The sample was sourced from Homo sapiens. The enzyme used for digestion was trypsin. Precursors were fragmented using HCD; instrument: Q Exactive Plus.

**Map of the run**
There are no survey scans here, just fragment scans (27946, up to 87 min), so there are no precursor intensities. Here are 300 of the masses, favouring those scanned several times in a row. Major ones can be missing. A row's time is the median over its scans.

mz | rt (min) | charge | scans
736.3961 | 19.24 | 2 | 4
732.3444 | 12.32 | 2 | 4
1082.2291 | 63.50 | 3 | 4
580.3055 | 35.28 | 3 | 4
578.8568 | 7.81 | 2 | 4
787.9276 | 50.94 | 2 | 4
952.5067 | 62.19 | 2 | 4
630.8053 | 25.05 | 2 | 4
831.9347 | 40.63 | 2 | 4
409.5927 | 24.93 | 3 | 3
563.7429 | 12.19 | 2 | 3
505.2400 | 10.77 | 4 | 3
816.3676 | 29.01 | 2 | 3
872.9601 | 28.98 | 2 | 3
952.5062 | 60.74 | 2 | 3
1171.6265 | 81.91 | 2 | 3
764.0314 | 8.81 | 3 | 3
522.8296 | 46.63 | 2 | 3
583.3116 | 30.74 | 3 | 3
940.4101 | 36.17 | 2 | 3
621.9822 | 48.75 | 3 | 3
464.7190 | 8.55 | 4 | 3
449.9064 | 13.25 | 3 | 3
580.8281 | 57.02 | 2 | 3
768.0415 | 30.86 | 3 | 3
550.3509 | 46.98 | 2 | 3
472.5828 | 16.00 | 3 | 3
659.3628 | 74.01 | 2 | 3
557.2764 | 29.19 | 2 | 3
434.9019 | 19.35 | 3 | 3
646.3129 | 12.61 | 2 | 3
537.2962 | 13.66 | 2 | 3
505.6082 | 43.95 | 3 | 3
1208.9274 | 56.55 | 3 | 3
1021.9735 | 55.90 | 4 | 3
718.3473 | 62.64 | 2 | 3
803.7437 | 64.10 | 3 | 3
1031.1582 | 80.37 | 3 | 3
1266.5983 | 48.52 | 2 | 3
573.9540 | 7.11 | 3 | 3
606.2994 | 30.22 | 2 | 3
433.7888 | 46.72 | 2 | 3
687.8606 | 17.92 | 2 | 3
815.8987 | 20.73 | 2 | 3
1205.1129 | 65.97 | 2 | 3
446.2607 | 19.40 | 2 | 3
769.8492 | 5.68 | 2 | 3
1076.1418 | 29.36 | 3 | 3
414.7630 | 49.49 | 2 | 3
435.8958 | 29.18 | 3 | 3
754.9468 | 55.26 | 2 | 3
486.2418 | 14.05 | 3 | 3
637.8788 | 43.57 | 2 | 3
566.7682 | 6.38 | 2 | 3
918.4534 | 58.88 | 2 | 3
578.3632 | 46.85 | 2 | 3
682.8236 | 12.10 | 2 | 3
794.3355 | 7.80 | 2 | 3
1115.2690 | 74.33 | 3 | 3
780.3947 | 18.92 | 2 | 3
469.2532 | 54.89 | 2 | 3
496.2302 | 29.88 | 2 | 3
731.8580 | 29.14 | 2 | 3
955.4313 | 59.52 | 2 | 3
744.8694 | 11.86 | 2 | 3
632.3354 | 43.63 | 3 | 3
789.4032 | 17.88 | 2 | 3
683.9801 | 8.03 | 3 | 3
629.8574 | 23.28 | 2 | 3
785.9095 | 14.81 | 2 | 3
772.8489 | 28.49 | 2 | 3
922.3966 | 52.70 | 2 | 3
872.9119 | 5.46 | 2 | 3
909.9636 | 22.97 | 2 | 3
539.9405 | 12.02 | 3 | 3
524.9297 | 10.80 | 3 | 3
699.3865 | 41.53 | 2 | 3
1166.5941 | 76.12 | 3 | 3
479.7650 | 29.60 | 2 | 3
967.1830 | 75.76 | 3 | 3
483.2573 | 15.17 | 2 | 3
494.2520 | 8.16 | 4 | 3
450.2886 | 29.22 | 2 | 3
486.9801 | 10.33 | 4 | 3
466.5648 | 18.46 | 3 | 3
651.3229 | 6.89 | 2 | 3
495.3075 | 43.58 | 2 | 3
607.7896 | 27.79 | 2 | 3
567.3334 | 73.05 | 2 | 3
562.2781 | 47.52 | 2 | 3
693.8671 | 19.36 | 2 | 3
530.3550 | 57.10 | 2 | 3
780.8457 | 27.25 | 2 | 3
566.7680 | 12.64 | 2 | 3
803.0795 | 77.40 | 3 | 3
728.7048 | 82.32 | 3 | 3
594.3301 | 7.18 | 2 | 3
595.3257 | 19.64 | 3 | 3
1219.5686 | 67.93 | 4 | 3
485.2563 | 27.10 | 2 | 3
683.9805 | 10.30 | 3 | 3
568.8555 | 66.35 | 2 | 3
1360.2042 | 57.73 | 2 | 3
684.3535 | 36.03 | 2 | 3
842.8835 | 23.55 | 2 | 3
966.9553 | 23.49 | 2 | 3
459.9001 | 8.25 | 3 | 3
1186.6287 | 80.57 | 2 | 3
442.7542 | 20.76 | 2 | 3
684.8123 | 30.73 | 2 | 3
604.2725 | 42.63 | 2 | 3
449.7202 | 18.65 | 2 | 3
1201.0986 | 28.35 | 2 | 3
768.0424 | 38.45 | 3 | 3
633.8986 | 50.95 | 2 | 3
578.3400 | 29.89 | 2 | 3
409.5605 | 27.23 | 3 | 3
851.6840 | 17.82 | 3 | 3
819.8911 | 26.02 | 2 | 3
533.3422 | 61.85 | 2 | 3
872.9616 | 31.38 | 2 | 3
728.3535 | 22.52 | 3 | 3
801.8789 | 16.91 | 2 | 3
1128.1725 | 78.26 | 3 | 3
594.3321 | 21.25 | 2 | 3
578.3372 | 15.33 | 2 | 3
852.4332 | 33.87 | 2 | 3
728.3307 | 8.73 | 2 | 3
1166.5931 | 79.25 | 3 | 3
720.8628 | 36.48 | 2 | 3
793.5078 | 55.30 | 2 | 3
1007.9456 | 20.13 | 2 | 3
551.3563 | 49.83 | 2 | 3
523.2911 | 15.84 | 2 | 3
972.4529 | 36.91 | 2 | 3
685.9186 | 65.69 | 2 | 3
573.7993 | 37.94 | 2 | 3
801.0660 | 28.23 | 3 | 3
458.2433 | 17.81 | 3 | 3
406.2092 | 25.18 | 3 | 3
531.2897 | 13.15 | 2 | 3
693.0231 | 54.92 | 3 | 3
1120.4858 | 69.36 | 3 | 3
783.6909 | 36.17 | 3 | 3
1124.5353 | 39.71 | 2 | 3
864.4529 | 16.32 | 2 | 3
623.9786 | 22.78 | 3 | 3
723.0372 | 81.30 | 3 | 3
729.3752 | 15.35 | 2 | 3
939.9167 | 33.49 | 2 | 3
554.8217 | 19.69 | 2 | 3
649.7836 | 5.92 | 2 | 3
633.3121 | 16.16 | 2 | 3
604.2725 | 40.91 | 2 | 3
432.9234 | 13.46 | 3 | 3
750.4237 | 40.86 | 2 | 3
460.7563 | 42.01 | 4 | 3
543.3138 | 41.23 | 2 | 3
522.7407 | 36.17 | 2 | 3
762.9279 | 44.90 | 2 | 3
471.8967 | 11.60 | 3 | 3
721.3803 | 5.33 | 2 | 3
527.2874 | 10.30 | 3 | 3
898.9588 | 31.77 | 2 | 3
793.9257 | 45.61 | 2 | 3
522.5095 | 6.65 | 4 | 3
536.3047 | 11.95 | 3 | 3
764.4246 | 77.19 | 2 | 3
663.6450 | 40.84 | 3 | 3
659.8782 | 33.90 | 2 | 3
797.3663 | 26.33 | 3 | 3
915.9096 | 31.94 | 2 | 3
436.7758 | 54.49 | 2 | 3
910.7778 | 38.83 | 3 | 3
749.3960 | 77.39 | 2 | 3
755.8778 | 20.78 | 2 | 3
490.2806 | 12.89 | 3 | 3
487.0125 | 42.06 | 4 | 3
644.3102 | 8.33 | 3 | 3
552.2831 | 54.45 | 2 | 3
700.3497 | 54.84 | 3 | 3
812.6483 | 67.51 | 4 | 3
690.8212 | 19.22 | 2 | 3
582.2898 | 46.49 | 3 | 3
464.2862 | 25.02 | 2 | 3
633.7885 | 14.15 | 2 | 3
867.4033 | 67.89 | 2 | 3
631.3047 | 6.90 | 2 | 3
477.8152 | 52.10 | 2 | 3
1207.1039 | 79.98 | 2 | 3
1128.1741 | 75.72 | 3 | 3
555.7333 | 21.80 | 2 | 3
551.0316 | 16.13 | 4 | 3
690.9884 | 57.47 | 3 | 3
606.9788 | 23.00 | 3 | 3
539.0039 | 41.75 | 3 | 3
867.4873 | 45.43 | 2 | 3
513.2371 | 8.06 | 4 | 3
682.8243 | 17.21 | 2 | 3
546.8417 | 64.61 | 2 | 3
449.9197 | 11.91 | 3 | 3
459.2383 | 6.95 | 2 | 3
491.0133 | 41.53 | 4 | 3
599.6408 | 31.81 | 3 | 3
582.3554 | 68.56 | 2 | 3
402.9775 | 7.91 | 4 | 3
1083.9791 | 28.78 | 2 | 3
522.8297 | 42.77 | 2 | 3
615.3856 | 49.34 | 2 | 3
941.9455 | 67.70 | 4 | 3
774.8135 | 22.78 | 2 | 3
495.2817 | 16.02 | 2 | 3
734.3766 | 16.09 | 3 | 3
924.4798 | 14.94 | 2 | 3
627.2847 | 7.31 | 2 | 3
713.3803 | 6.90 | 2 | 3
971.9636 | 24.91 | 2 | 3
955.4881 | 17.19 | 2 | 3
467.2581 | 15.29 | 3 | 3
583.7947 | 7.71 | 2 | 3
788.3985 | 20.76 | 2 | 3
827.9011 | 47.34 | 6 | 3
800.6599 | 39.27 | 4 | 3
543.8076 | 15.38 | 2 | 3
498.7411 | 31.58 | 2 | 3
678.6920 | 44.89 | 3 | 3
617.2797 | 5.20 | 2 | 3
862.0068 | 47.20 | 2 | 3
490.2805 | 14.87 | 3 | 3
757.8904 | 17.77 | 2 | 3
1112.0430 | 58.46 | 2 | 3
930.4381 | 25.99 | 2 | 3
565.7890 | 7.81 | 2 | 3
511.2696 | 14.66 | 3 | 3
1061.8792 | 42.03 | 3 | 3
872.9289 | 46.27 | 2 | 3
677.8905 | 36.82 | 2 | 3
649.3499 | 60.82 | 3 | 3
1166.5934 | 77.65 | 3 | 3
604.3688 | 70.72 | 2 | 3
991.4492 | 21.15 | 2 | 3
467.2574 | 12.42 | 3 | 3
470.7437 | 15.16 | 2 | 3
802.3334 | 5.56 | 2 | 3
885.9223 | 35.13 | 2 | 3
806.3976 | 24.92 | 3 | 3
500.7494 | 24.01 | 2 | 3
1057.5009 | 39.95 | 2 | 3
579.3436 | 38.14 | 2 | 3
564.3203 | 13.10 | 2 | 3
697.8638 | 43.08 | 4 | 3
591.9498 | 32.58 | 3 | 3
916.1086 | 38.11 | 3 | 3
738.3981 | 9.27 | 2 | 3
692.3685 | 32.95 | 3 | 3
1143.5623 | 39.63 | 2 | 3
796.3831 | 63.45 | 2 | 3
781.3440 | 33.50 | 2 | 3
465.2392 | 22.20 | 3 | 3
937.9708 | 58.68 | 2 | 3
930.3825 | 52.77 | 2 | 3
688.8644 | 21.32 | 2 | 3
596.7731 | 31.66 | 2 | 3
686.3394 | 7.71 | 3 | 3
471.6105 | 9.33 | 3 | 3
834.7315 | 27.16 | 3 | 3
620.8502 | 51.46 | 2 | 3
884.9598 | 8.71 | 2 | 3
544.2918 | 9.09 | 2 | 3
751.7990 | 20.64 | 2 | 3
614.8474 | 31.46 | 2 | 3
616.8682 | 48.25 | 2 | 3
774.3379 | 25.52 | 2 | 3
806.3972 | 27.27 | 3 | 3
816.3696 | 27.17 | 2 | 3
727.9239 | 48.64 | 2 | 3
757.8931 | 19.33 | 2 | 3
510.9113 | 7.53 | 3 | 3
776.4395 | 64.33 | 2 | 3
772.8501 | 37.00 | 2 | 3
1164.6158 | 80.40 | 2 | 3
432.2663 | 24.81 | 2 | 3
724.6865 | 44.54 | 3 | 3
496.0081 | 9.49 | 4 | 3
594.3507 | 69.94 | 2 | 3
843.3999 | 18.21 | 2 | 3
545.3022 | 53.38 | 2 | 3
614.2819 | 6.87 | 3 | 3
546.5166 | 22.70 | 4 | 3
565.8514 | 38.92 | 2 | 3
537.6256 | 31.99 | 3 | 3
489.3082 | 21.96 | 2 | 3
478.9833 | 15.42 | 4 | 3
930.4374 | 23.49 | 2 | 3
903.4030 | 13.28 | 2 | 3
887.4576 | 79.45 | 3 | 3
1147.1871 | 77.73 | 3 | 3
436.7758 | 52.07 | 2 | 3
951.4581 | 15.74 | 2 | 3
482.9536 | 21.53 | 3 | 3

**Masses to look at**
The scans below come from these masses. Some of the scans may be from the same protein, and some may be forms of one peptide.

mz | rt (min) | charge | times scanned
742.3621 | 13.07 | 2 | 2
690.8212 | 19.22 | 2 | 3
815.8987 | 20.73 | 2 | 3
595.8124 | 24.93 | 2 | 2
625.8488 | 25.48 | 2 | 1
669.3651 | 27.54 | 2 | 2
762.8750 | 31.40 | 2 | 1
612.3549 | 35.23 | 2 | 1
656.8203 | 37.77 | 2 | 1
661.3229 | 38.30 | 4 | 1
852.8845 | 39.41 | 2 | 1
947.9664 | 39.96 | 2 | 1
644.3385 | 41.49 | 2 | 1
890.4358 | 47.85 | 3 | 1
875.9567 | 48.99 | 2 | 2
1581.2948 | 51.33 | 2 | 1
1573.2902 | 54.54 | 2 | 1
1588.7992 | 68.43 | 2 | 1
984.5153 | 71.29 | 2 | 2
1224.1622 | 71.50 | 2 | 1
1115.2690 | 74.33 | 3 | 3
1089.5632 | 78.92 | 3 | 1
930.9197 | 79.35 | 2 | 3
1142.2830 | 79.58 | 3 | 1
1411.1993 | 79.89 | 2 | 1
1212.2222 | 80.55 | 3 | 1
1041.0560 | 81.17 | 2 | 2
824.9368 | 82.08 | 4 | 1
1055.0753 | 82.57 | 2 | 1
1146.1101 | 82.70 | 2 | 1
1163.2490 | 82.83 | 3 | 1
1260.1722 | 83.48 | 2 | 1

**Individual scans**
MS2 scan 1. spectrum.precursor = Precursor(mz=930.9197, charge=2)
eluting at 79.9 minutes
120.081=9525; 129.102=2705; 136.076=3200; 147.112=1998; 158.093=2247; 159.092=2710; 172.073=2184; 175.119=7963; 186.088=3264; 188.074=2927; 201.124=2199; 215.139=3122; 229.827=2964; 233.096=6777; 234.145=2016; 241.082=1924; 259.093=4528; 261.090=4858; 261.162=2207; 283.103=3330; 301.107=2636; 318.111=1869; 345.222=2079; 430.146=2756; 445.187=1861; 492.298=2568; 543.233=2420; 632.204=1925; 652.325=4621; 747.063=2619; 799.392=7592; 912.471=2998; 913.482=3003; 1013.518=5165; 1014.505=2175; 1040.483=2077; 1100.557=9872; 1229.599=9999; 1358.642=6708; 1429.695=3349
Peak assignments:
y1 +R: 175.119
y3 +AV: 345.222
y4 +F: 492.298
y5 +C(cam): 652.325
y6 +F: 799.392
y7 +L: 912.471
y8 +T: 1013.518
y9 +S: 1100.557
y10 +E: 1229.599
y11 +E: 1358.642
b2 +ME: 261.090
b3 +G: 318.111
y1-NH3: 158.093
a2: 233.096
int. GN: 172.073
int. NA: 186.088
int. TL: 215.139
int. EE-H2O: 241.082
int. EE: 259.093
int. LF: 261.162
F immonium: 120.081
y7 13C: 913.482
Call: MEGNAEESTLFC(cam)FAVR
Posterior probability: 99%

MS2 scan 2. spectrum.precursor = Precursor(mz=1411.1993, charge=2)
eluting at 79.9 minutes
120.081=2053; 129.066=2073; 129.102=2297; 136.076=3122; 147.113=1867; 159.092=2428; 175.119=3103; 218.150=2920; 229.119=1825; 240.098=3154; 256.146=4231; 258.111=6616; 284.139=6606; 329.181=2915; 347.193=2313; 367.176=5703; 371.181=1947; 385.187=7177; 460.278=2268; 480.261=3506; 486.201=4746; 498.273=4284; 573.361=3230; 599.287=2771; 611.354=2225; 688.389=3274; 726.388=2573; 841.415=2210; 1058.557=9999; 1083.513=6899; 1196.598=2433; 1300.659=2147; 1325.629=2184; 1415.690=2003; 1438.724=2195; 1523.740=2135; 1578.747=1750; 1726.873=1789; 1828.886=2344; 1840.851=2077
Peak assignments:
y1 +K: 147.113
y2 +A: 218.150
y3 +E: 347.193
y4 +I: 460.278
y5 +L: 573.361
y6 +D: 688.389
y9 +PC(cam)I: 1058.557
y11 +NQ: 1300.659
y12 +D: 1415.690
y13 +Y: 1578.747
y15 +DF: 1840.851
b2 +EQ: 258.111
y1-H2O: 129.102
y3-H2O: 329.181
b2-H2O: 240.098
int. ID: 229.119
int. PW-CO: 256.146
int. PW: 284.139
int. PWT-H2O: 367.176
int. PWT: 385.187
int. PC(cam)ID: 486.201
int. IPWT: 498.273
int. PC(cam)IDL: 599.287
int. PWTLI: 611.354
int. PWTLID: 726.388
F immonium: 120.081
Y immonium: 136.076
W immonium: 159.092
Call: EQIPWTLIDFYDNQPC(cam)IDLIEAK
Posterior probability: 99%

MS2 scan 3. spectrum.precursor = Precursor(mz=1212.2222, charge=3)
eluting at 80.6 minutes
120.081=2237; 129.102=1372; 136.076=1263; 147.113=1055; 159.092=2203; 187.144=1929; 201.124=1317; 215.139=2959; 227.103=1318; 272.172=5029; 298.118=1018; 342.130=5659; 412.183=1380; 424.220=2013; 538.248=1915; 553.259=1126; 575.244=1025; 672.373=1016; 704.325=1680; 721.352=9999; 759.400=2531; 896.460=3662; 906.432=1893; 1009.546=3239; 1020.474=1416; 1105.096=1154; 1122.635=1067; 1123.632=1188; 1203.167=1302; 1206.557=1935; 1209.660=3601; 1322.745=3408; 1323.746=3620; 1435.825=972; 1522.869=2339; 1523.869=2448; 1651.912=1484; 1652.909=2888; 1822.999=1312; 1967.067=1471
Peak assignments:
y1 +K: 147.113
y3 +NY: 424.220
y4 +E: 553.259
y6 +PA: 721.352
y8 +GQ: 906.432
y9 +N: 1020.474
y10 +W: 1206.557
y1-H2O: 129.102
y6-NH3: 704.325
int. PED: 342.130
int. PAEN: 412.183
int. PAENY: 575.244
F immonium: 120.081
Y immonium: 136.076
W immonium: 159.092
Call: VSLTC(cam)M(ox)ITDFFPEDITVEWQWNGQPAENYK
Posterior probability: 60%
Lower-ranked matches: something else (prob. 40%)

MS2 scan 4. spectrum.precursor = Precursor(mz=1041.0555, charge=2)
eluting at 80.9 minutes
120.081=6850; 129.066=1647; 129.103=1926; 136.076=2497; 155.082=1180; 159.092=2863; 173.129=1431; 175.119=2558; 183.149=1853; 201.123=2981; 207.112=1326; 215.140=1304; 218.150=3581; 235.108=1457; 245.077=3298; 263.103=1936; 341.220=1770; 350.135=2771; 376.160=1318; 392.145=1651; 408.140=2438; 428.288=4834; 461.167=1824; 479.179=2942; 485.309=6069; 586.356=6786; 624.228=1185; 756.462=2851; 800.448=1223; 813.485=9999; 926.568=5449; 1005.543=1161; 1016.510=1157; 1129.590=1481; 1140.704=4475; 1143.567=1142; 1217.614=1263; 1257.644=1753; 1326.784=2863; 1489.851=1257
Peak assignments:
y2 +AK: 218.150
y4 +PI: 428.288
y5 +G: 485.309
y6 +T: 586.356
y8 +GI: 756.462
y9 +G: 813.485
y10 +I: 926.568
y12 +TL: 1140.704
y13 +W: 1326.784
y14 +Y: 1489.851
b2 +IS: 201.123
y1-H2O: 129.103
a2: 173.129
int. GP: 155.082
int. SF-CO: 207.112
int. TL: 215.140
int. SF: 235.108
int. DE: 245.077
int. FD: 263.103
int. LIGG: 341.220
int. SFD: 350.135
int. FDE: 392.145
int. DEY: 408.140
int. SFDE: 479.179
F immonium: 120.081
Y immonium: 136.076
W immonium: 159.092
Call: ISFDEYWTLIGGITGPIAK
Posterior probability: 99%

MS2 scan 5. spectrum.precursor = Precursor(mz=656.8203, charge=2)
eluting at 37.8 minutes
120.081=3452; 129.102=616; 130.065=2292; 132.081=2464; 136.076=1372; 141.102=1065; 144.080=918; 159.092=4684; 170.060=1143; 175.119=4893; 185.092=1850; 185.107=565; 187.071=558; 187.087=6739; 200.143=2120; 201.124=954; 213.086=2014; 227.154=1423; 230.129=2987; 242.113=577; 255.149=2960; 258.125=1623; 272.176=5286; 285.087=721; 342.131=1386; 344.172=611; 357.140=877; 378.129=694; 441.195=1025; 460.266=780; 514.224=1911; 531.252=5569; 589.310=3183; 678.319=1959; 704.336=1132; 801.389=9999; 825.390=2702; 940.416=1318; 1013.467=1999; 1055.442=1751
Peak assignments:
y1 +R: 175.119
y3 +VW: 460.266
y4 +E: 589.310
y5 +D: 704.336
y6 +P: 801.389
y8 +PD: 1013.467
y2-NH3: 344.172
a2: 272.176
int. PDE: 342.131
int. PDEV: 441.195
W immonium: 159.092
Call: WIPDPDEVWR
Posterior probability: 99%

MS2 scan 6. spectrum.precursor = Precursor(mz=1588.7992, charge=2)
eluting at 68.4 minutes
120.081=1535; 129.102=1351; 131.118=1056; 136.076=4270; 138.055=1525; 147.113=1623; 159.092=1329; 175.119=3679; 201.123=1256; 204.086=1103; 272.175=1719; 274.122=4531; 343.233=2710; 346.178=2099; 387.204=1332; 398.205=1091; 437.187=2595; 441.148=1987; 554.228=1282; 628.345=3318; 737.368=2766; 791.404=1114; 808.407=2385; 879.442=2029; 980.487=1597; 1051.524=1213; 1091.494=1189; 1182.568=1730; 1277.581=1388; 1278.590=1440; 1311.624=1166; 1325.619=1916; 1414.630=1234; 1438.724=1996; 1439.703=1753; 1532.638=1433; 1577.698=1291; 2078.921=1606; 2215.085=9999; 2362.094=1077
Peak assignments:
y1 +K: 147.113
y3 +PV: 343.233
y10: 1091.494
y11 +W: 1277.581
y12 +H: 1414.630
y13 +Y: 1577.698
y18: 2078.921
y21 +ALV: 2362.094
b3 +WIS: 387.204
y1-H2O: 129.102
a2: 272.175
Y immonium: 136.076
W immonium: 159.092
y11 13C: 1278.590
Call: WISLNTVALVTDN(deam)AVYHWSMEGESQPVK via the M+1 peak
Posterior probability: 60%
Lower-ranked matches: WISLNTVALVTDNAVYHWSMEGESQPVK via the M+2 peak (prob. 25%)
The extra dalton could be deamidation or an isotope peak.

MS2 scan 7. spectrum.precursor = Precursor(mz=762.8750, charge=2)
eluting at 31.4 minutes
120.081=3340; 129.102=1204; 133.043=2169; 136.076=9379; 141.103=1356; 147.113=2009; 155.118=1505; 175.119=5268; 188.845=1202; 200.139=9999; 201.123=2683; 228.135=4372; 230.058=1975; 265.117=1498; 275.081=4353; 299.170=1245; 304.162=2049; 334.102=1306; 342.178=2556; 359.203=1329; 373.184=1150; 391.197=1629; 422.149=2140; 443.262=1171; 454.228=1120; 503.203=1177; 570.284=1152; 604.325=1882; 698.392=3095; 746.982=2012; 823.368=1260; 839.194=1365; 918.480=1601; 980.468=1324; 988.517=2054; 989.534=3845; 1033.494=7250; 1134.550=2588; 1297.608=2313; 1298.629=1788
Peak assignments:
y1 +R: 175.119
y2 +E: 304.162
y6: 823.368
y8 +PL: 1033.494
y9 +T: 1134.550
y10 +Y: 1297.608
b2 +NL: 228.135
b3 +Y: 391.197
b3-H2O: 373.184
a2: 200.139
int. YT: 265.117
int. PLNE: 454.228
F immonium: 120.081
Y immonium: 136.076
Call: NLYTPLNEFEER
Posterior probability: 99%

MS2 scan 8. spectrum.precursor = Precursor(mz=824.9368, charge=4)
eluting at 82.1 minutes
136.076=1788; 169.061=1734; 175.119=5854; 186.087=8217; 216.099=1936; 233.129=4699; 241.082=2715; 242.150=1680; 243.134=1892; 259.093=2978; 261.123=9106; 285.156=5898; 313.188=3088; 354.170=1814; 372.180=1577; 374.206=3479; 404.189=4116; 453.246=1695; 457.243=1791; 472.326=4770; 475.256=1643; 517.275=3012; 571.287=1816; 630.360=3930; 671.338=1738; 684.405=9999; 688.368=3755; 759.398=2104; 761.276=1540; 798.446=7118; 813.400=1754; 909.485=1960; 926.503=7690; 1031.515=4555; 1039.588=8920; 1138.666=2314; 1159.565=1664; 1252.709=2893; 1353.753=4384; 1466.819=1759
Peak assignments:
y1 +R: 175.119
y4 +LAL: 472.326
y6 +PD: 684.405
y7 +N: 798.446
y8 +Q: 926.503
y9 +L: 1039.588
y10 +V: 1138.666
y11 +N: 1252.709
y12 +T: 1353.753
y13 +I: 1466.819
b2 +GQ: 186.087
b3 +V: 285.156
y8-NH3: 909.485
b2-NH3: 169.061
int. TN: 216.099
int. PY-CO: 233.129
int. EE-H2O: 241.082
int. LQ: 242.150
int. EE: 259.093
int. PY: 261.123
int. IPY: 374.206
int. LQNP: 453.246
int. PYIT: 475.256
int. PYITNV: 688.368
Y immonium: 136.076
Call: GQVLSVC(cam)VEEENIIPYITNVLQNPDLALR
Posterior probability: 90%
Probable second peptide in the scan: IAQLEEELEEEQGNTELINDR (3+), giving b3 313.188, y3 404.189, y4 517.275, y5 630.360, y6 759.398, b7 813.400, y9 1031.515, y10 1159.565

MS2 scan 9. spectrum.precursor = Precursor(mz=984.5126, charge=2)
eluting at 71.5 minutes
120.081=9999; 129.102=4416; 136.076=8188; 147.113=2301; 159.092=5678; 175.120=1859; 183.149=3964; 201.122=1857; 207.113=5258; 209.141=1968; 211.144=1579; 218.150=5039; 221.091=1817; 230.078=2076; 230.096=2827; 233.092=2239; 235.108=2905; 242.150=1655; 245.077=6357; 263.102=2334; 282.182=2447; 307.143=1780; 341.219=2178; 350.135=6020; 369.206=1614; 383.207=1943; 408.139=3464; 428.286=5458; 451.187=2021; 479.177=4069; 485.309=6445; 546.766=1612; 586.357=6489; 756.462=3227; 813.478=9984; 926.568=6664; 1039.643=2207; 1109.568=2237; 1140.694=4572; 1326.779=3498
Relative to scan 4, this peptide measures about 113.09 Da lighter. The peaks in common include scan 4's y4, y5, y6, y8, y9, y10, y12 and y13.
Peak assignments:
y1 +K: 147.113
y2 +A: 218.150
y4 +PI: 428.286
y5 +G: 485.309
y6 +T: 586.357
y8 +GI: 756.462
y9 +G: 813.478
y10 +I: 926.568
y11 +L: 1039.643
y12 +T: 1140.694
y13 +W: 1326.779
b2 +SF: 235.108
b3 +D: 350.135
b4 +E: 479.177
y1-H2O: 129.102
y2-NH3: 201.122
a2: 207.113
int. PI-CO: 183.149
int. PI: 211.144
int. DE: 245.077
int. FD: 263.102
int. PIA: 282.182
int. LIGG: 341.219
int. DEY: 408.139
F immonium: 120.081
Y immonium: 136.076
W immonium: 159.092
Call: SFDEYWTLIGGITGPIAK
Posterior probability: 99%

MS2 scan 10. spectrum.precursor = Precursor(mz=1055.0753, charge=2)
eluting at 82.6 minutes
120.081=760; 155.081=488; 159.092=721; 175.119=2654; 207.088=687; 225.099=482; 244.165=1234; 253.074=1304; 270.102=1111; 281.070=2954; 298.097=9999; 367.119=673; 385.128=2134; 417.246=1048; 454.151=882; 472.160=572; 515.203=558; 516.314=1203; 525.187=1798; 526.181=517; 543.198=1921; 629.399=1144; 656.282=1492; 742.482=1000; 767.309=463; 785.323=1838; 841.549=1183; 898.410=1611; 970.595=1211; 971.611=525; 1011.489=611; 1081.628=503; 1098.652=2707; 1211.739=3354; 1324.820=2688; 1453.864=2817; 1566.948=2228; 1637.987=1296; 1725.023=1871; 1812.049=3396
Peak assignments:
y1 +R: 175.119
y3 +LE: 417.246
y4 +V: 516.314
y5 +I: 629.399
y6 +I: 742.482
y7 +V: 841.549
y8 +E: 970.595
y9 +Q: 1098.652
y10 +L: 1211.739
y11 +L: 1324.820
y12 +E: 1453.864
y13 +L: 1566.948
y14 +A: 1637.987
y15 +S: 1725.023
y16 +S: 1812.049
b2 +C(cam)H: 298.097
b3 +S: 385.128
b4 +S: 472.160
b5 +A: 543.198
b6 +L: 656.282
b7 +E: 785.323
b8 +L: 898.410
b9 +L: 1011.489
y9-NH3: 1081.628
b3-H2O: 367.119
b4-H2O: 454.151
b5-H2O: 525.187
b7-H2O: 767.309
a2: 270.102
a5: 515.203
int. HS-H2O: 207.088
int. HS: 225.099
Call: C(cam)HSSALELLQEVIIVLER
Posterior probability: 99%

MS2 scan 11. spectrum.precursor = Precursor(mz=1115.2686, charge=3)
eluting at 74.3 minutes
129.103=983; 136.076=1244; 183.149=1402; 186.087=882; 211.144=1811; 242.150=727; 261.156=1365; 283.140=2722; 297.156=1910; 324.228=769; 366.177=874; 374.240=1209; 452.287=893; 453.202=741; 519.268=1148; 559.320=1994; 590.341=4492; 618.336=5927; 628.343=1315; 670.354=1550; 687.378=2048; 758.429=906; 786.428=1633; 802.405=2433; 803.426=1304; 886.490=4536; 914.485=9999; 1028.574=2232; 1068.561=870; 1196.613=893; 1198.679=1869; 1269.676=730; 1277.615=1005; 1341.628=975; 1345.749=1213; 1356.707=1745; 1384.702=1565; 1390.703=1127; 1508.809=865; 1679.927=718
Peak assignments:
y2 +NK: 261.156
y3 +L: 374.240
y5 +GQ: 559.320
y6 +Q: 687.378
y7 +D: 802.405
y9 +LL: 1028.574
y11 +GI: 1198.679
y12 +F: 1345.749
y13 +Y: 1508.809
b4: 519.268
b5 +V: 618.336
b7 +PA: 786.428
b8 +Q: 914.485
b10 +PG: 1068.561
b11 +Q: 1196.613
b13 +TS: 1384.702
y1-H2O: 129.103
y6-NH3: 670.354
a5: 590.341
a7: 758.429
a8: 886.490
a13: 1356.707
int. PL-CO: 183.149
int. GQ: 186.087
int. PL: 211.144
int. LQ: 242.150
int. QPG: 283.140
int. PAQ: 297.156
int. PLL: 324.228
int. PLLQ: 452.287
Y immonium: 136.076
Call: RFQSVPAQPGQTSPLLQYFGILLDQGQLNK
Posterior probability: 99%

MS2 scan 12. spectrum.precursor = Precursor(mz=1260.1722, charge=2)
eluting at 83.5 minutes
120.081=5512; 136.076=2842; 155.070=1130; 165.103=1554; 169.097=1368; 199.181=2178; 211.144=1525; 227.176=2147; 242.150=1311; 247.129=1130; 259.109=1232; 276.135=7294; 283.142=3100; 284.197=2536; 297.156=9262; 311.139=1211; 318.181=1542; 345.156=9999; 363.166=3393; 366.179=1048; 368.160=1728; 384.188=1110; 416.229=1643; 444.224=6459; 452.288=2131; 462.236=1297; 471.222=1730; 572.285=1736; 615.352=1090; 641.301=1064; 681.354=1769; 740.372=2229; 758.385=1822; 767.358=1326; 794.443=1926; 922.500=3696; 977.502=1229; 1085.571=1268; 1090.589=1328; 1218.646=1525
Peak assignments:
y2 +LD: 247.129
b2 +FQ: 276.135
b3 +S: 363.166
b4 +V: 462.236
b7 +PAQ: 758.385
b2-NH3: 259.109
b3-H2O: 345.156
b4-H2O: 444.224
b7-H2O: 740.372
int. PA: 169.097
int. LL-CO: 199.181
int. PL: 211.144
int. LL: 227.176
int. LQ: 242.150
int. QPG: 283.142
int. GIL: 284.197
int. PAQ: 297.156
int. YF: 311.139
int. FGI: 318.181
int. YFG: 368.160
int. PGQT: 384.188
int. PLLQ: 452.288
int. PGQTS: 471.222
int. PLLQY: 615.352
F immonium: 120.081
Y immonium: 136.076
Call: FQSVPAQPGQTSPLLQYFGILLD
Posterior probability: 60%
Lower-ranked matches: something else (prob. 40%)

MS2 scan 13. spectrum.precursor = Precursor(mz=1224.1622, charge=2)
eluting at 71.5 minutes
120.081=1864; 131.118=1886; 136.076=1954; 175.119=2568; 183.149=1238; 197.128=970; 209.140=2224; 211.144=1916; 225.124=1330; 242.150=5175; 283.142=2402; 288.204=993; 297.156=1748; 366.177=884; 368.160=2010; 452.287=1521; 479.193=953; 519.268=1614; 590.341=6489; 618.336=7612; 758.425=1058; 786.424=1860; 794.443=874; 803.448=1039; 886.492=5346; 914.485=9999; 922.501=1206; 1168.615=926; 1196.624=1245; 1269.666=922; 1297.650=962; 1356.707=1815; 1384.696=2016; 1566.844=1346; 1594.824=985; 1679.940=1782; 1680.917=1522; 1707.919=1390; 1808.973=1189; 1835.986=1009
Against scan 11, the neutral mass is about 896.47 Da lighter. The peaks in common include that scan's b4, b5, b7, b8, b11 and b13.
Peak assignments:
b4: 519.268
b5 +V: 618.336
b7 +PA: 786.424
b8 +Q: 914.485
b11 +PGQ: 1196.624
b13 +TS: 1384.696
b15 +PL: 1594.824
b16 +L: 1707.919
b17 +Q: 1835.986
a5: 590.341
a7: 758.425
a8: 886.492
a11: 1168.615
a13: 1356.707
a15: 1566.844
int. QPG: 283.142
int. PAQ: 297.156
int. YFG: 368.160
int. PLLQ: 452.287
F immonium: 120.081
Y immonium: 136.076
Call: RFQSVPAQPGQTSPLLQYFGIL
Posterior probability: 90%

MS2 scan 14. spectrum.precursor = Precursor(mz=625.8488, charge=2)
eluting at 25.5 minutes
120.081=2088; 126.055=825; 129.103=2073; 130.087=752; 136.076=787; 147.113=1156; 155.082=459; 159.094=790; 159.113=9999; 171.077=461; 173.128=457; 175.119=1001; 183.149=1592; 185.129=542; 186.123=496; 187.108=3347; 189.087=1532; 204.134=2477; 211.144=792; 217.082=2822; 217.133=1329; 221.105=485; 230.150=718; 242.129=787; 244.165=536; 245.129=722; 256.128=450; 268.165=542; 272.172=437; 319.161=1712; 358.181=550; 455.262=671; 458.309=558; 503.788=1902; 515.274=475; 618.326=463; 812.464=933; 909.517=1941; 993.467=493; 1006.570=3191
Peak assignments:
y1 +R: 175.119
y4 +GLL: 458.309
y8: 812.464
y9 +P: 909.517
y9++: 455.262
y10 +P: 1006.570
y10++: 503.788
b2 +FP: 245.129
a2: 217.133
F immonium: 120.081
Call: FPPPGPAEGLLR
Posterior probability: 90%

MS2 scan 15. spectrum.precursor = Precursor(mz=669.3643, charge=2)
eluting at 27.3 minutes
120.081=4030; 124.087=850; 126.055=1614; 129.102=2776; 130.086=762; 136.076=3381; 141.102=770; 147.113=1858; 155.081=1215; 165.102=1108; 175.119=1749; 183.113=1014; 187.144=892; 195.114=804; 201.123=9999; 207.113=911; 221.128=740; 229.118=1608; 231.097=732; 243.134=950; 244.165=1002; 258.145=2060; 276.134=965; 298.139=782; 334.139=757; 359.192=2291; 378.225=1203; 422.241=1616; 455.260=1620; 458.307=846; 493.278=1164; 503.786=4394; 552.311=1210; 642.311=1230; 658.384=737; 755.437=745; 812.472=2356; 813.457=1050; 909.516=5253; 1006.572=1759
Compared with scan 14, this peptide measures about 87.03 Da heavier. Recurring here: scan 14's y1, y4, y8, y9, y9++, y10 and y10++.
Peak assignments:
y1 +R: 175.119
y4 +GLL: 458.307
y6 +AE: 658.384
y7 +P: 755.437
y7++: 378.225
y8 +G: 812.472
y9 +P: 909.516
y9++: 455.260
y10 +P: 1006.572
y10++: 503.786
y11++ +P: 552.311
a2: 207.113
int. PAE: 298.139
F immonium: 120.081
Call: SFPPPGPAEGLLR
Posterior probability: 99%

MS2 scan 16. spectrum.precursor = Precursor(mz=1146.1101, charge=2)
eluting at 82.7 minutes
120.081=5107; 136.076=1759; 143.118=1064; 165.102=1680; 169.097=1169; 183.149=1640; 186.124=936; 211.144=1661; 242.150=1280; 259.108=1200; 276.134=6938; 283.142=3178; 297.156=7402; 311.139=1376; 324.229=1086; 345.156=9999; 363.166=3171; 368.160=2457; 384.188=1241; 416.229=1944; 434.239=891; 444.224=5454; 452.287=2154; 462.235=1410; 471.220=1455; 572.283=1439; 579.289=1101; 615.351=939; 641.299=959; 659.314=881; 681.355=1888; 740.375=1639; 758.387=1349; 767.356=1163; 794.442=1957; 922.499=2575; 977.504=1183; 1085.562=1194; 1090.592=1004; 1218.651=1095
Compared with scan 13, the neutral mass is about 156.10 Da lighter. Shifted by that mass: scan 13's b4 to 363.166 (b3 here), b5 to 462.235 (b4 here), b8 to 758.387 (b7 here).
Peak assignments:
b2 +FQ: 276.134
b3 +S: 363.166
b4 +V: 462.235
b7 +PAQ: 758.387
b2-NH3: 259.108
b3-H2O: 345.156
b4-H2O: 444.224
b7-H2O: 740.375
a4: 434.239
int. PA: 169.097
int. PL-CO: 183.149
int. PL: 211.144
int. LQ: 242.150
int. QPG: 283.142
int. PAQ: 297.156
int. YF: 311.139
int. PLL: 324.229
int. YFG: 368.160
int. PGQT: 384.188
int. PLLQ: 452.287
int. PGQTS: 471.220
int. PAQPGQ: 579.289
int. PLLQY: 615.351
F immonium: 120.081
Y immonium: 136.076
Call: FQSVPAQPGQTSPLLQYFGIL
Posterior probability: 60%
Lower-ranked matches: something else (prob. 40%)

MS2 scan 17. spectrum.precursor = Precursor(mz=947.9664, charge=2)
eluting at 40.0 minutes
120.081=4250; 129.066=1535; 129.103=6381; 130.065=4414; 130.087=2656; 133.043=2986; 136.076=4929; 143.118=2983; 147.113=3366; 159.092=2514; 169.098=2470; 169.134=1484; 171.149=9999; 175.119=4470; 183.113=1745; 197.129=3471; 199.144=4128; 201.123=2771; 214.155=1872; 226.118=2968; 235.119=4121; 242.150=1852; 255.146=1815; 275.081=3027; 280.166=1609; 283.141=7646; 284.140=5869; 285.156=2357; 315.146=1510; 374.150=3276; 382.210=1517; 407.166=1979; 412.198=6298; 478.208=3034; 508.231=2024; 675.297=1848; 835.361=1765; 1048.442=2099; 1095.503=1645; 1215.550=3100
Peak assignments:
y1 +K: 147.113
y4 +ESD: 478.208
y11: 1215.550
b3 +GIN: 285.156
b4 +P: 382.210
y1-H2O: 129.103
y1-NH3: 130.087
a2: 143.118
F immonium: 120.081
Call: GINPANIGFSTLTMESDK
Posterior probability: 50%
Lower-ranked matches: something else (prob. 50%)

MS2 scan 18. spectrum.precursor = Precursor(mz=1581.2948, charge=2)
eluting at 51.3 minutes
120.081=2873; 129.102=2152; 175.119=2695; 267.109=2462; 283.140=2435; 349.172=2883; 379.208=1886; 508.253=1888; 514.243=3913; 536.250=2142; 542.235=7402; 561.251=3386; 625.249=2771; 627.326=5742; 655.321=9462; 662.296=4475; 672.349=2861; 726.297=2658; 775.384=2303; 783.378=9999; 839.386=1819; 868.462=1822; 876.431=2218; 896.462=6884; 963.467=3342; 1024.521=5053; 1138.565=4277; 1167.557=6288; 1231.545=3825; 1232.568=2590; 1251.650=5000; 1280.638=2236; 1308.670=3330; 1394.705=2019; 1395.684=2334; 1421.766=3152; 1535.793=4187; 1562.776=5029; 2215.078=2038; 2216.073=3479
Peak assignments:
y3 +SDK: 349.172
y5 +M(ox)E: 625.249
y6 +T: 726.297
y7 +L: 839.386
y11: 1231.545
b4: 542.235
b5 +L: 655.321
b6 +Q: 783.378
b7 +L: 896.462
b8 +Q: 1024.521
b9 +N: 1138.565
b10 +L: 1251.650
b11 +G: 1308.670
b12 +I: 1421.766
b13 +N: 1535.793
y1-H2O: 129.102
y5-CH4SO: 561.251
y6-CH4SO: 662.296
y7-CH4SO: 775.384
y8-CH4SO: 876.431
y9-CH4SO: 963.467
y11-CH4SO: 1167.557
y12-CH4SO: 1280.638
y15-CH4SO: 1562.776
a4: 514.243
a5: 627.326
a7: 868.462
int. EH: 267.109
int. NPA: 283.140
int. HLQ: 379.208
int. QEHL: 508.253
F immonium: 120.081
Call: FQEHLQLQNLGINPANIGFSTLTM(ox)ESDK
Posterior probability: 99%

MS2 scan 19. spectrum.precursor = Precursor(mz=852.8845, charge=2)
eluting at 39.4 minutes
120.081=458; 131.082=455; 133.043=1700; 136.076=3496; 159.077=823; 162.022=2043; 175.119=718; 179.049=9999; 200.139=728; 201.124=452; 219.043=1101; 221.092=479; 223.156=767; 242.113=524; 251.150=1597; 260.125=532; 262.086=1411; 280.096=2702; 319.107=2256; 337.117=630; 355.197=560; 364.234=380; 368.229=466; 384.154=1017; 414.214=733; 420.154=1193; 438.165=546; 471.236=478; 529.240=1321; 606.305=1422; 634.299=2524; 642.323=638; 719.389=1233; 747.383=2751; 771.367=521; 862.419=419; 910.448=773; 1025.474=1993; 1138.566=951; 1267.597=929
Peak assignments:
y1 +C(cam): 179.049
y2 +T: 280.096
y3 +G: 337.117
y4 +T: 438.165
b2 +YG: 221.092
b3 +Y: 384.154
b5 +IH: 634.299
b6 +L: 747.383
b7 +Y: 910.448
b8 +D: 1025.474
b9 +L: 1138.566
b10 +E: 1267.597
y2-H2O: 262.086
y3-H2O: 319.107
y4-H2O: 420.154
a5: 606.305
a6: 719.389
int. TG-CO: 131.082
int. TG: 159.077
int. IH-CO: 223.156
int. TGT-H2O: 242.113
int. IH: 251.150
int. TGT: 260.125
int. IHL: 364.234
int. YIH: 414.214
int. GYIH: 471.236
int. HLYD: 529.240
C(cam) immonium: 133.043
Y immonium: 136.076
Call: YGYIHLYDLETGTC(cam)
Posterior probability: 99%

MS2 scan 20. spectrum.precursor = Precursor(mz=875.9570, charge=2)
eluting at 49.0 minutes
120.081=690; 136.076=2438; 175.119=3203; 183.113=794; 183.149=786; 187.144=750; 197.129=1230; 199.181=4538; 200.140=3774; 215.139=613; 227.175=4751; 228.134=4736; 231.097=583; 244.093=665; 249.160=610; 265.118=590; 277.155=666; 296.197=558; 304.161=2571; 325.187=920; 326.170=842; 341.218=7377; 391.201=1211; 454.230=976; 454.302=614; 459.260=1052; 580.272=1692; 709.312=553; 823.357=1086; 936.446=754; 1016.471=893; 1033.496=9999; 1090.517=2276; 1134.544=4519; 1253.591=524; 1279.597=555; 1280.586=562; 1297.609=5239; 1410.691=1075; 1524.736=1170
Against scan 7, this peptide measures about 226.16 Da heavier. The peaks in common include scan 7's y1, y2, y6, y8, y9 and y10. Shifted by that mass: scan 7's b2 to 454.302 (b4 here).
Peak assignments:
y1 +R: 175.119
y2 +E: 304.161
y4 +FE: 580.272
y5 +E: 709.312
y6 +N: 823.357
y7 +L: 936.446
y8 +P: 1033.496
y9 +T: 1134.544
y10 +Y: 1297.609
y11 +L: 1410.691
y12 +N: 1524.736
b2 +IL: 227.175
b3 +N: 341.218
b4 +L: 454.302
y8-NH3: 1016.471
y10-H2O: 1279.597
y10-NH3: 1280.586
a2: 199.181
int. LN-CO: 200.140
int. LN: 228.134
int. NE: 244.093
int. LY-CO: 249.160
int. YT: 265.118
int. LY: 277.155
int. PLN: 325.187
int. NLY: 391.201
int. PLNE: 454.230
F immonium: 120.081
Y immonium: 136.076
Call: ILNLYTPLNEFEER
Posterior probability: 99%

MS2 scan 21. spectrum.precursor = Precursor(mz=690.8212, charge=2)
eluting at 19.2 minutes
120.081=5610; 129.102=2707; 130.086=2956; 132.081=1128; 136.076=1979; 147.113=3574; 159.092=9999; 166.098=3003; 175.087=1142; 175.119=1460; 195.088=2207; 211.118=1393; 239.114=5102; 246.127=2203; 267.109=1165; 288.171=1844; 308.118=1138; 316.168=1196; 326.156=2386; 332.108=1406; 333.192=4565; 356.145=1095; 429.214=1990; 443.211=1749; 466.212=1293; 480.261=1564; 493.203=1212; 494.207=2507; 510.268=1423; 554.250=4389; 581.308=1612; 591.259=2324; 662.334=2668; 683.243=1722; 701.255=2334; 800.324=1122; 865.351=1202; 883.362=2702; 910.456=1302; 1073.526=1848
Peak assignments:
y1 +K: 147.113
y2 +W: 333.192
y3 +F: 480.261
y4 +T: 581.308
b2 +HT: 239.114
b6: 701.255
b7 +V: 800.324
y1-H2O: 129.102
y1-NH3: 130.086
y2-NH3: 316.168
b6-H2O: 683.243
b8-H2O: 883.362
a2: 211.118
int. TDD: 332.108
F immonium: 120.081
W immonium: 159.092
Call: HTMTDDVTFWK
Posterior probability: 99%

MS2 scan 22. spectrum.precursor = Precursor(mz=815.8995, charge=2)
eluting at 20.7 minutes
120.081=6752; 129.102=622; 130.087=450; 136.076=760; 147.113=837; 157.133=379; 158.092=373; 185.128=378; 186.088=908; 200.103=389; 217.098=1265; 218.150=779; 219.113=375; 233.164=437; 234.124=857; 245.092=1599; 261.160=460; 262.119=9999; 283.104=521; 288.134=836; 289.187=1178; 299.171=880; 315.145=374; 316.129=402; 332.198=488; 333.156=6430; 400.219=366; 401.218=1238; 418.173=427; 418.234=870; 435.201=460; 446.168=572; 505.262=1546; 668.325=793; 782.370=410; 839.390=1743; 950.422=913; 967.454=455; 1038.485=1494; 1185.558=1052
Peak assignments:
y1 +K: 147.113
y2 +A: 218.150
y3 +A: 289.187
y4 +E: 418.234
y5 +S: 505.262
y6 +Y: 668.325
y7 +N: 782.370
y8 +G: 839.390
y9 +Q: 967.454
y10 +A: 1038.485
y11 +F: 1185.558
b2 +FN: 262.119
b3 +A: 333.156
y1-H2O: 129.102
y1-NH3: 130.087
y4-H2O: 400.219
y9-NH3: 950.422
b2-NH3: 245.092
b3-H2O: 315.145
b3-NH3: 316.129
a2: 234.124
int. AL-CO: 157.133
int. NA-CO: 158.092
int. AL: 185.128
int. NA: 186.088
int. AQ: 200.103
int. FA: 219.113
int. LF-CO: 233.164
int. LF: 261.160
int. NAL: 299.171
int. ALF: 332.198
F immonium: 120.081
Y immonium: 136.076
Call: FNALFAQGNYSEAAK
Posterior probability: 99%

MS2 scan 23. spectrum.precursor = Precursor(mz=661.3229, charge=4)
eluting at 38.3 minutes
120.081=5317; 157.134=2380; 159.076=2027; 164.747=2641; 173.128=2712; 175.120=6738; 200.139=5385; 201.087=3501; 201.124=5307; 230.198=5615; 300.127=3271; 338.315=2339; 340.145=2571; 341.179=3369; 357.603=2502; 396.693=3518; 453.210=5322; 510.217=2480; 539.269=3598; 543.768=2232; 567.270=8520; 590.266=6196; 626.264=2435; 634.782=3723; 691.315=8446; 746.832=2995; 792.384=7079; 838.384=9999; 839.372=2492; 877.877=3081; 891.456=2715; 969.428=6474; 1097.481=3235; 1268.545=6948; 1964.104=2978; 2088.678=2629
Peak assignments:
y1 +R: 175.120
y3 +YD: 453.210
y4 +H: 590.266
y5 +T: 691.315
y6 +F: 838.384
y7 +M: 969.428
y8 +Q: 1097.481
y10 +GN: 1268.545
y10++: 634.782
b5: 567.270
b7 +PQ: 792.384
b7++: 396.693
b8 +V: 891.456
b10++ +AD: 539.269
y10-NH3++: 626.264
a2: 200.139
int. MHA: 340.145
F immonium: 120.081
Call: NLMHAPQVADAILGNQMFTHYDR
Posterior probability: 99%

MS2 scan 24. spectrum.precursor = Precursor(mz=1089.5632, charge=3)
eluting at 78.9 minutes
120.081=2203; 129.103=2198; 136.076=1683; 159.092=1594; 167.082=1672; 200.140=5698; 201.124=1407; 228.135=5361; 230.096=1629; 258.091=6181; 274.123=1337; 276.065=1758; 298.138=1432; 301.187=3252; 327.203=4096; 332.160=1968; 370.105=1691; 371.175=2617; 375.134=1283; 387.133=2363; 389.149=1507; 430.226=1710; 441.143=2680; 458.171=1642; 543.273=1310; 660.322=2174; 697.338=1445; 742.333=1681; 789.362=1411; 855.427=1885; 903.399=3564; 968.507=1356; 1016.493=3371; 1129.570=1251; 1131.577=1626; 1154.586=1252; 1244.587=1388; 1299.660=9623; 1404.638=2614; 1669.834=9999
Peak assignments:
y5: 742.333
y6 +L: 855.427
y7 +I: 968.507
y8 +Y: 1131.577
y10 +PA: 1299.660
y13 +PC(cam)L: 1669.834
y19++: 1129.570
b2 +NL: 228.135
b3 +V: 327.203
b5 +TD: 543.273
y3-H2O: 430.226
a2: 200.140
int. VT: 201.124
int. PC(cam)-CO: 230.096
int. PC(cam): 258.091
int. C(cam)L: 274.123
int. PAY: 332.160
int. PC(cam)L: 371.175
Y immonium: 136.076
Call: NLVTDLKPQMLSGTVPC(cam)LPAYILYMC(cam)IR
Posterior probability: 90%

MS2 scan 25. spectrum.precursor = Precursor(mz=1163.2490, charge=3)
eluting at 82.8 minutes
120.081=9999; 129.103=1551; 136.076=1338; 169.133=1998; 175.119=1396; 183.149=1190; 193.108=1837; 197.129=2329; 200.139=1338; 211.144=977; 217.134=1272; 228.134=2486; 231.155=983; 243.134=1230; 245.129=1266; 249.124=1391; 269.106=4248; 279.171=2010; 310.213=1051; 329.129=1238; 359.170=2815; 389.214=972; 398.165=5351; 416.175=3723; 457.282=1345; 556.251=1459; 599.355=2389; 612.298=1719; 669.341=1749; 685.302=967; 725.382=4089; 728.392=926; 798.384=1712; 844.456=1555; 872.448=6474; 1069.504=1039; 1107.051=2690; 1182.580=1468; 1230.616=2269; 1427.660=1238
Peak assignments:
y2 +FL: 279.171
b2 +HM: 269.106
b3 +F: 416.175
b5 +PV: 612.298
b6 +L: 725.382
b7 +F: 872.448
b10 +PFN: 1230.616
b3-H2O: 398.165
a7: 844.456
int. PV-CO: 169.133
int. IP-CO: 183.149
int. PV: 197.129
int. LN-CO: 200.139
int. IP: 211.144
int. FP-CO: 217.134
int. LN: 228.134
int. LE: 243.134
int. FP: 245.129
int. PVL: 310.213
int. PAC(cam): 329.129
int. PFN: 359.170
int. FPVL: 457.282
int. PAC(cam)LNL: 669.341
F immonium: 120.081
Call: HMFPVLFPFNPSSLTMDSIHIPAC(cam)LNLEFL
Posterior probability: 60%
Lower-ranked matches: something else (prob. 40%)

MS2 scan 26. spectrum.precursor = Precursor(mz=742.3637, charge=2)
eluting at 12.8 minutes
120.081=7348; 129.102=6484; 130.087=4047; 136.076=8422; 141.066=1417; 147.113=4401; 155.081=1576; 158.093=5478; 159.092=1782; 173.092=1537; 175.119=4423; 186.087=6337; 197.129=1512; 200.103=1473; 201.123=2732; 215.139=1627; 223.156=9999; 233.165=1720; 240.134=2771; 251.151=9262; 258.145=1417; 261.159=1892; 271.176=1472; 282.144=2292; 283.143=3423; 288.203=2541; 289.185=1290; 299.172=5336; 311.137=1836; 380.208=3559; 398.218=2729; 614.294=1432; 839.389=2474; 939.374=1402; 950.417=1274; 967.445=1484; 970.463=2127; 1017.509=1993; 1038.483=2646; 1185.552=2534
Against scan 22, this peptide measures about 147.07 Da lighter. Shared peaks include scan 22's y1, y3, y8, y9, y10 and y11. Shifted by that mass: that scan's b3 to 186.087 (b2 here).
Peak assignments:
y1 +K: 147.113
y3 +AA: 289.185
y8: 839.389
y9 +Q: 967.445
y10 +A: 1038.483
y11 +F: 1185.552
b2 +NA: 186.087
b3 +L: 299.172
y1-H2O: 129.102
y1-NH3: 130.087
y2-NH3: 201.123
y9-NH3: 950.417
b3-NH3: 282.144
a2: 158.093
a3: 271.176
int. AQ: 200.103
int. LF-CO: 233.165
int. LF: 261.159
F immonium: 120.081
Y immonium: 136.076
Call: NALFAQGNYSEAAK
Posterior probability: 99%

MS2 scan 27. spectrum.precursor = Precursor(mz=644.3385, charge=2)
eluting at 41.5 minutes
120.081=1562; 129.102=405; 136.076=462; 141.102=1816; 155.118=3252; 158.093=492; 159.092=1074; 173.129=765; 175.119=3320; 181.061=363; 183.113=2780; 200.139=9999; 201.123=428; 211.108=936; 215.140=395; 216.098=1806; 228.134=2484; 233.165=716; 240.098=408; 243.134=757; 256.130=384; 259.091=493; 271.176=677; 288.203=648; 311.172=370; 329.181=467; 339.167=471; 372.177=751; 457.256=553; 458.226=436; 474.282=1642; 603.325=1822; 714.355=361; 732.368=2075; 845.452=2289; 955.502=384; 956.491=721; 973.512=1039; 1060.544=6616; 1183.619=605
Peak assignments:
y1 +R: 175.119
y2 +L: 288.203
y3 +W: 474.282
y4 +E: 603.325
y5 +E: 732.368
y6 +L: 845.452
y7 +Q: 973.512
y8 +S: 1060.544
b2 +NI: 228.134
y1-NH3: 158.093
y2-NH3: 271.176
y3-NH3: 457.256
y5-H2O: 714.355
y7-H2O: 955.502
y7-NH3: 956.491
b2-NH3: 211.108
a2: 200.139
int. IS-CO: 173.129
int. IS-H2O: 183.113
int. IS: 201.123
int. LE-CO: 215.140
int. SQ: 216.098
int. LE: 243.134
int. EE: 259.091
int. ISQ-H2O: 311.172
int. ISQ: 329.181
int. LEE: 372.177
int. SQLE: 458.226
W immonium: 159.092
Call: NISQLEEWLR
Posterior probability: 99%

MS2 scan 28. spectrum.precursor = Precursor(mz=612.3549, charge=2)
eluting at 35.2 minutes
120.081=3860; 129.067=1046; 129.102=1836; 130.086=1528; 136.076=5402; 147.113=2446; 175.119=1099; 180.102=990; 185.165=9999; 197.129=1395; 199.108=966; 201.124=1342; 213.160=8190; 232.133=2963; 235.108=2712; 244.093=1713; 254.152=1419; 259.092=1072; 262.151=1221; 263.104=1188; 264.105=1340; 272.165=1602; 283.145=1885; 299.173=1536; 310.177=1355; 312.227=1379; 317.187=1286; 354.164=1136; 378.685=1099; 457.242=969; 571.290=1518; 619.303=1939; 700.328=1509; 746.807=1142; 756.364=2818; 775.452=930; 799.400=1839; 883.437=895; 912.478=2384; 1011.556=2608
Peak assignments:
y1 +K: 147.113
y2 +Y: 310.177
y3 +F: 457.242
y4 +N: 571.290
y5 +E: 700.328
y6 +V: 799.400
y7 +L: 912.478
y8 +V: 1011.556
b2 +VI: 213.160
b3 +V: 312.227
y1-H2O: 129.102
y1-NH3: 130.086
a2: 185.165
int. EN: 244.093
F immonium: 120.081
Y immonium: 136.076
Call: VIVLVENFYK
Posterior probability: 99%

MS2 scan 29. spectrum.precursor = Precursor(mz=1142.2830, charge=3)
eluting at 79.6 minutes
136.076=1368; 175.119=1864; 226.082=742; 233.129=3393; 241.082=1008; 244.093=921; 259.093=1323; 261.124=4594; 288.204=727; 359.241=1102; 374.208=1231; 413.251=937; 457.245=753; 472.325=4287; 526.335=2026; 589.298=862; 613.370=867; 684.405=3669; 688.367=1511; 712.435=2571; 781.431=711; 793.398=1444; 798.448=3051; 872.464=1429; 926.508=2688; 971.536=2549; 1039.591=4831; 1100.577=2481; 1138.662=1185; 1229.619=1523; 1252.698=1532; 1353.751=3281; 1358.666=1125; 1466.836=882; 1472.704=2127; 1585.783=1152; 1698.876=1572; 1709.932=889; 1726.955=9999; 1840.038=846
Against scan 8, the neutral mass is about 128.11 Da heavier. Recurring here: that scan's y6, y7, y8, y9, y10, y11, y12 and y13.
Peak assignments:
y1 +R: 175.119
y2 +L: 288.204
y3 +A: 359.241
y4 +L: 472.325
y6 +PD: 684.405
y7 +N: 798.448
y8 +Q: 926.508
y9 +L: 1039.591
y10 +V: 1138.662
y11 +N: 1252.698
y12 +T: 1353.751
y13 +I: 1466.836
y15 +PY: 1726.955
y16 +I: 1840.038
b4: 413.251
b5 +L: 526.335
b6 +S: 613.370
b7 +V: 712.435
b8 +C(cam): 872.464
b9 +V: 971.536
b10 +E: 1100.577
b11 +E: 1229.619
b12 +E: 1358.666
b13 +N: 1472.704
b14 +I: 1585.783
b14++: 793.398
b15 +I: 1698.876
y15-NH3: 1709.932
int. EN-H2O: 226.082
int. PY-CO: 233.129
int. EE-H2O: 241.082
int. EN: 244.093
int. EE: 259.093
int. PY: 261.124
int. IPY: 374.208
int. PYITN: 589.298
int. PYITNV: 688.367
Y immonium: 136.076
Call: KGQVLSVC(cam)VEEENIIPYITNVLQNPDLALR
Posterior probability: 99%

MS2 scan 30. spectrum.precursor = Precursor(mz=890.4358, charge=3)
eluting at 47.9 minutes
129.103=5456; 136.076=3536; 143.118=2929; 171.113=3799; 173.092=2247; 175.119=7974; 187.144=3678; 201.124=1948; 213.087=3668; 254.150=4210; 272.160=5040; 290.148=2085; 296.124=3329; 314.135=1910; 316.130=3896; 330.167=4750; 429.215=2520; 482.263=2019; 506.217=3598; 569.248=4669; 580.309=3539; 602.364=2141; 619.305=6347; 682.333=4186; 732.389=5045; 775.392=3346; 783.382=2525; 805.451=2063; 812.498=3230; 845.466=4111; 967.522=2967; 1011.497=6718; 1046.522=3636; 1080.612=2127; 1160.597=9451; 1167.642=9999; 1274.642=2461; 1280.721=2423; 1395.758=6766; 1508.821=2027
Peak assignments:
y1 +R: 175.119
y2 +D: 290.148
y4 +SE: 506.217
y5 +L: 619.305
y6 +I: 732.389
y7 +L: 845.466
y9 +PW(diox): 1160.597
y10 +N: 1274.642
b5: 569.248
b6 +I: 682.333
b7 +T: 783.382
b9 +LD: 1011.497
y8-NH3: 1046.522
int. PDT-H2O: 296.124
int. PDT: 314.135
int. TLD: 330.167
int. PW(diox)L: 429.215
Call: TC(cam)AVHITLDPDTANPW(diox)LILSEDR
Posterior probability: 85%
Lower-ranked matches: something else (prob. 15%)

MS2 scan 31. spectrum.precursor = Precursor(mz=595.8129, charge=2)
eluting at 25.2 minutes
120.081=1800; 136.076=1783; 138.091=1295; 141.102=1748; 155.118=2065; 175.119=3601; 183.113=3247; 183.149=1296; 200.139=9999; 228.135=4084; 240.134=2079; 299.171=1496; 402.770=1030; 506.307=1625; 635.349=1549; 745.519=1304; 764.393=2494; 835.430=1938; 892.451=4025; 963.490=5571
Peak assignments:
y1 +R: 175.119
y4 +LFA: 506.307
y5 +E: 635.349
y6 +E: 764.393
y7 +A: 835.430
y8 +G: 892.451
y9 +A: 963.490
b2 +NL: 228.135
b3 +A: 299.171
a2: 200.139
F immonium: 120.081
Call: NLAGAEELFAR
Posterior probability: 99%

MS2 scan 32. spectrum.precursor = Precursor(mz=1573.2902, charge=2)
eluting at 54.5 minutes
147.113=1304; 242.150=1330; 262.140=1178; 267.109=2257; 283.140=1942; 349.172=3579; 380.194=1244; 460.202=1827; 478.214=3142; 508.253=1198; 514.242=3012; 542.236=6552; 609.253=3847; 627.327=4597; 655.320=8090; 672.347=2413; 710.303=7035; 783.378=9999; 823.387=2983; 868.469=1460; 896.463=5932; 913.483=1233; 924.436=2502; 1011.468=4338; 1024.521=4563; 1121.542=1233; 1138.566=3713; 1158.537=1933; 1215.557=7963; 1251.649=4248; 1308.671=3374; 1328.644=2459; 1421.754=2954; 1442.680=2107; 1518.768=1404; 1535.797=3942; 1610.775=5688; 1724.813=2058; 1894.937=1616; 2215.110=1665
Against scan 18, this peptide measures about 16.01 Da lighter. Recurring here: that scan's b7, b8, b9, b10, b11, b12, b13 and y3. Shifted by that mass: that scan's y5 to 609.253, y6 to 710.303, y7 to 823.387, y11 to 1215.557.
Peak assignments:
y1 +K: 147.113
y2 +D: 262.140
y3 +S: 349.172
y4 +E: 478.214
y5 +M: 609.253
y6 +T: 710.303
y7 +L: 823.387
y8 +T: 924.436
y9 +S: 1011.468
y10 +F: 1158.537
y11 +G: 1215.557
y12 +I: 1328.644
y13 +N: 1442.680
y15 +PA: 1610.775
y16 +N: 1724.813
y18 +GI: 1894.937
b4: 542.236
b5 +L: 655.320
b6 +Q: 783.378
b7 +L: 896.463
b8 +Q: 1024.521
b9 +N: 1138.566
b10 +L: 1251.649
b11 +G: 1308.671
b12 +I: 1421.754
b13 +N: 1535.797
y4-H2O: 460.202
b9-NH3: 1121.542
b13-NH3: 1518.768
a4: 514.242
a5: 627.327
a7: 868.469
int. LQ: 242.150
int. EH: 267.109
int. NPA: 283.140
int. EHL: 380.194
int. QEHL: 508.253
Call: FQEHLQLQNLGINPANIGFSTLTMESDK
Posterior probability: 99%

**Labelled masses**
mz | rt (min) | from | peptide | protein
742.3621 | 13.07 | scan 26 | NALFAQGNYSEAAK | CLTC
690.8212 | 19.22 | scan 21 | HTMTDDVTFWK | CLTC
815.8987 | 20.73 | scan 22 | FNALFAQGNYSEAAK | CLTC
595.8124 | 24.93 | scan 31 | NLAGAEELFAR | CLTC
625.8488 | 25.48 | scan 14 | FPPPGPAEGLLR | CLNS1A
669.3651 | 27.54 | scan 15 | SFPPPGPAEGLLR | CLNS1A
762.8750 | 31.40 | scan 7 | NLYTPLNEFEER | MYO5B
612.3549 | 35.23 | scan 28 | VIVLVENFYK | S100A16
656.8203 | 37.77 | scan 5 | WIPDPDEVWR | MYO5B
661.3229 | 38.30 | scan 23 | NLMHAPQVADAILGNQMFTHYDR | CLTC
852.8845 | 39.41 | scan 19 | YGYIHLYDLETGTC(cam) | CLTC
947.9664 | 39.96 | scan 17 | GINPANIGFSTLTMESDK (uncertain) | CLTC (or a close relative), if the peptide is right
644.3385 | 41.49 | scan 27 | NISQLEEWLR | MYO5B
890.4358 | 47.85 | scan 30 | TC(cam)AVHITLDPDTANPW(diox)LILSEDR | TRIM21
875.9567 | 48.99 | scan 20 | ILNLYTPLNEFEER | MYO5B
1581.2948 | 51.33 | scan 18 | FQEHLQLQNLGINPANIGFSTLTM(ox)ESDK | CLTC
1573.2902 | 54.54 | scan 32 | FQEHLQLQNLGINPANIGFSTLTMESDK | CLTC
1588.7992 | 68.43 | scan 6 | WISLNTVALVTDN(deam)AVYHWSMEGESQPVK via the M+1 peak (uncertain) | CLTC
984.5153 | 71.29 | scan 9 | SFDEYWTLIGGITGPIAK | S100A16
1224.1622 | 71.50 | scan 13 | RFQSVPAQPGQTSPLLQYFGIL | CLTC
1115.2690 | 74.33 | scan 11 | RFQSVPAQPGQTSPLLQYFGILLDQGQLNK | CLTC
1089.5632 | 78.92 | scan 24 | NLVTDLKPQMLSGTVPC(cam)LPAYILYMC(cam)IR | MYO5B
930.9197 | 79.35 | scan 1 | MEGNAEESTLFC(cam)FAVR | CLTC
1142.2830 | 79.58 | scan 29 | KGQVLSVC(cam)VEEENIIPYITNVLQNPDLALR | CLTC
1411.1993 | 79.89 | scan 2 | EQIPWTLIDFYDNQPC(cam)IDLIEAK | MYO5B
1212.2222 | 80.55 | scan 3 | VSLTC(cam)M(ox)ITDFFPEDITVEWQWNGQPAENYK (uncertain) | -
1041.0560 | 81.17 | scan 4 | ISFDEYWTLIGGITGPIAK | S100A16
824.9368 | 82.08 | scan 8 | GQVLSVC(cam)VEEENIIPYITNVLQNPDLALR | CLTC
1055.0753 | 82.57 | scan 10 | C(cam)HSSALELLQEVIIVLER | TRIM21
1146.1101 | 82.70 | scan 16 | FQSVPAQPGQTSPLLQYFGIL (uncertain) | CLTC, if the peptide is right
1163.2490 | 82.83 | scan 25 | HMFPVLFPFNPSSLTMDSIHIPAC(cam)LNLEFL (uncertain) | MYO5B, if the peptide is right
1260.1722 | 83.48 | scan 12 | FQSVPAQPGQTSPLLQYFGILLD (uncertain) | CLTC, if the peptide is right

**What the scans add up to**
- Scans 1, 6, 8, 11, 13, 18, 19, 21, 22, 23, 26, 29, 31 and 32: 13 peptides of Clathrin heavy chain 1 (CLTC, Q00610). These scans cover residues 9-36, 102-140, 206-221, 279-292, 321-350, 356-366, 368-382, 400-429 and 588-610 of its 1675 residues. Scans 12, 16 and 17 may belong here too.
- Scans 2, 5, 7, 20, 24 and 27: 6 peptides of Unconventional myosin-Vb (MYO5B, Q9ULV0). These scans cover residues 14-23, 481-503, 1483-1510, 1715-1724 and 1775-1788 of its 1848 residues. Scan 25 may belong here too.
- Scans 4, 9 and 28: 3 peptides of Protein S100-A16 (S100A16, Q96FQ6). These scans cover residues 12-21 and 74-92 of its 103 residues.
- Scans 10 and 30: 2 peptides of E3 ubiquitin-protein ligase TRIM21 (TRIM21, P19474). These scans cover residues 236-253 and 284-306 of its 475 residues.
- Scans 14 and 15: 2 peptides of Methylosome subunit pICln (CLNS1A, P54105). These scans cover residues 6-18 of its 237 residues.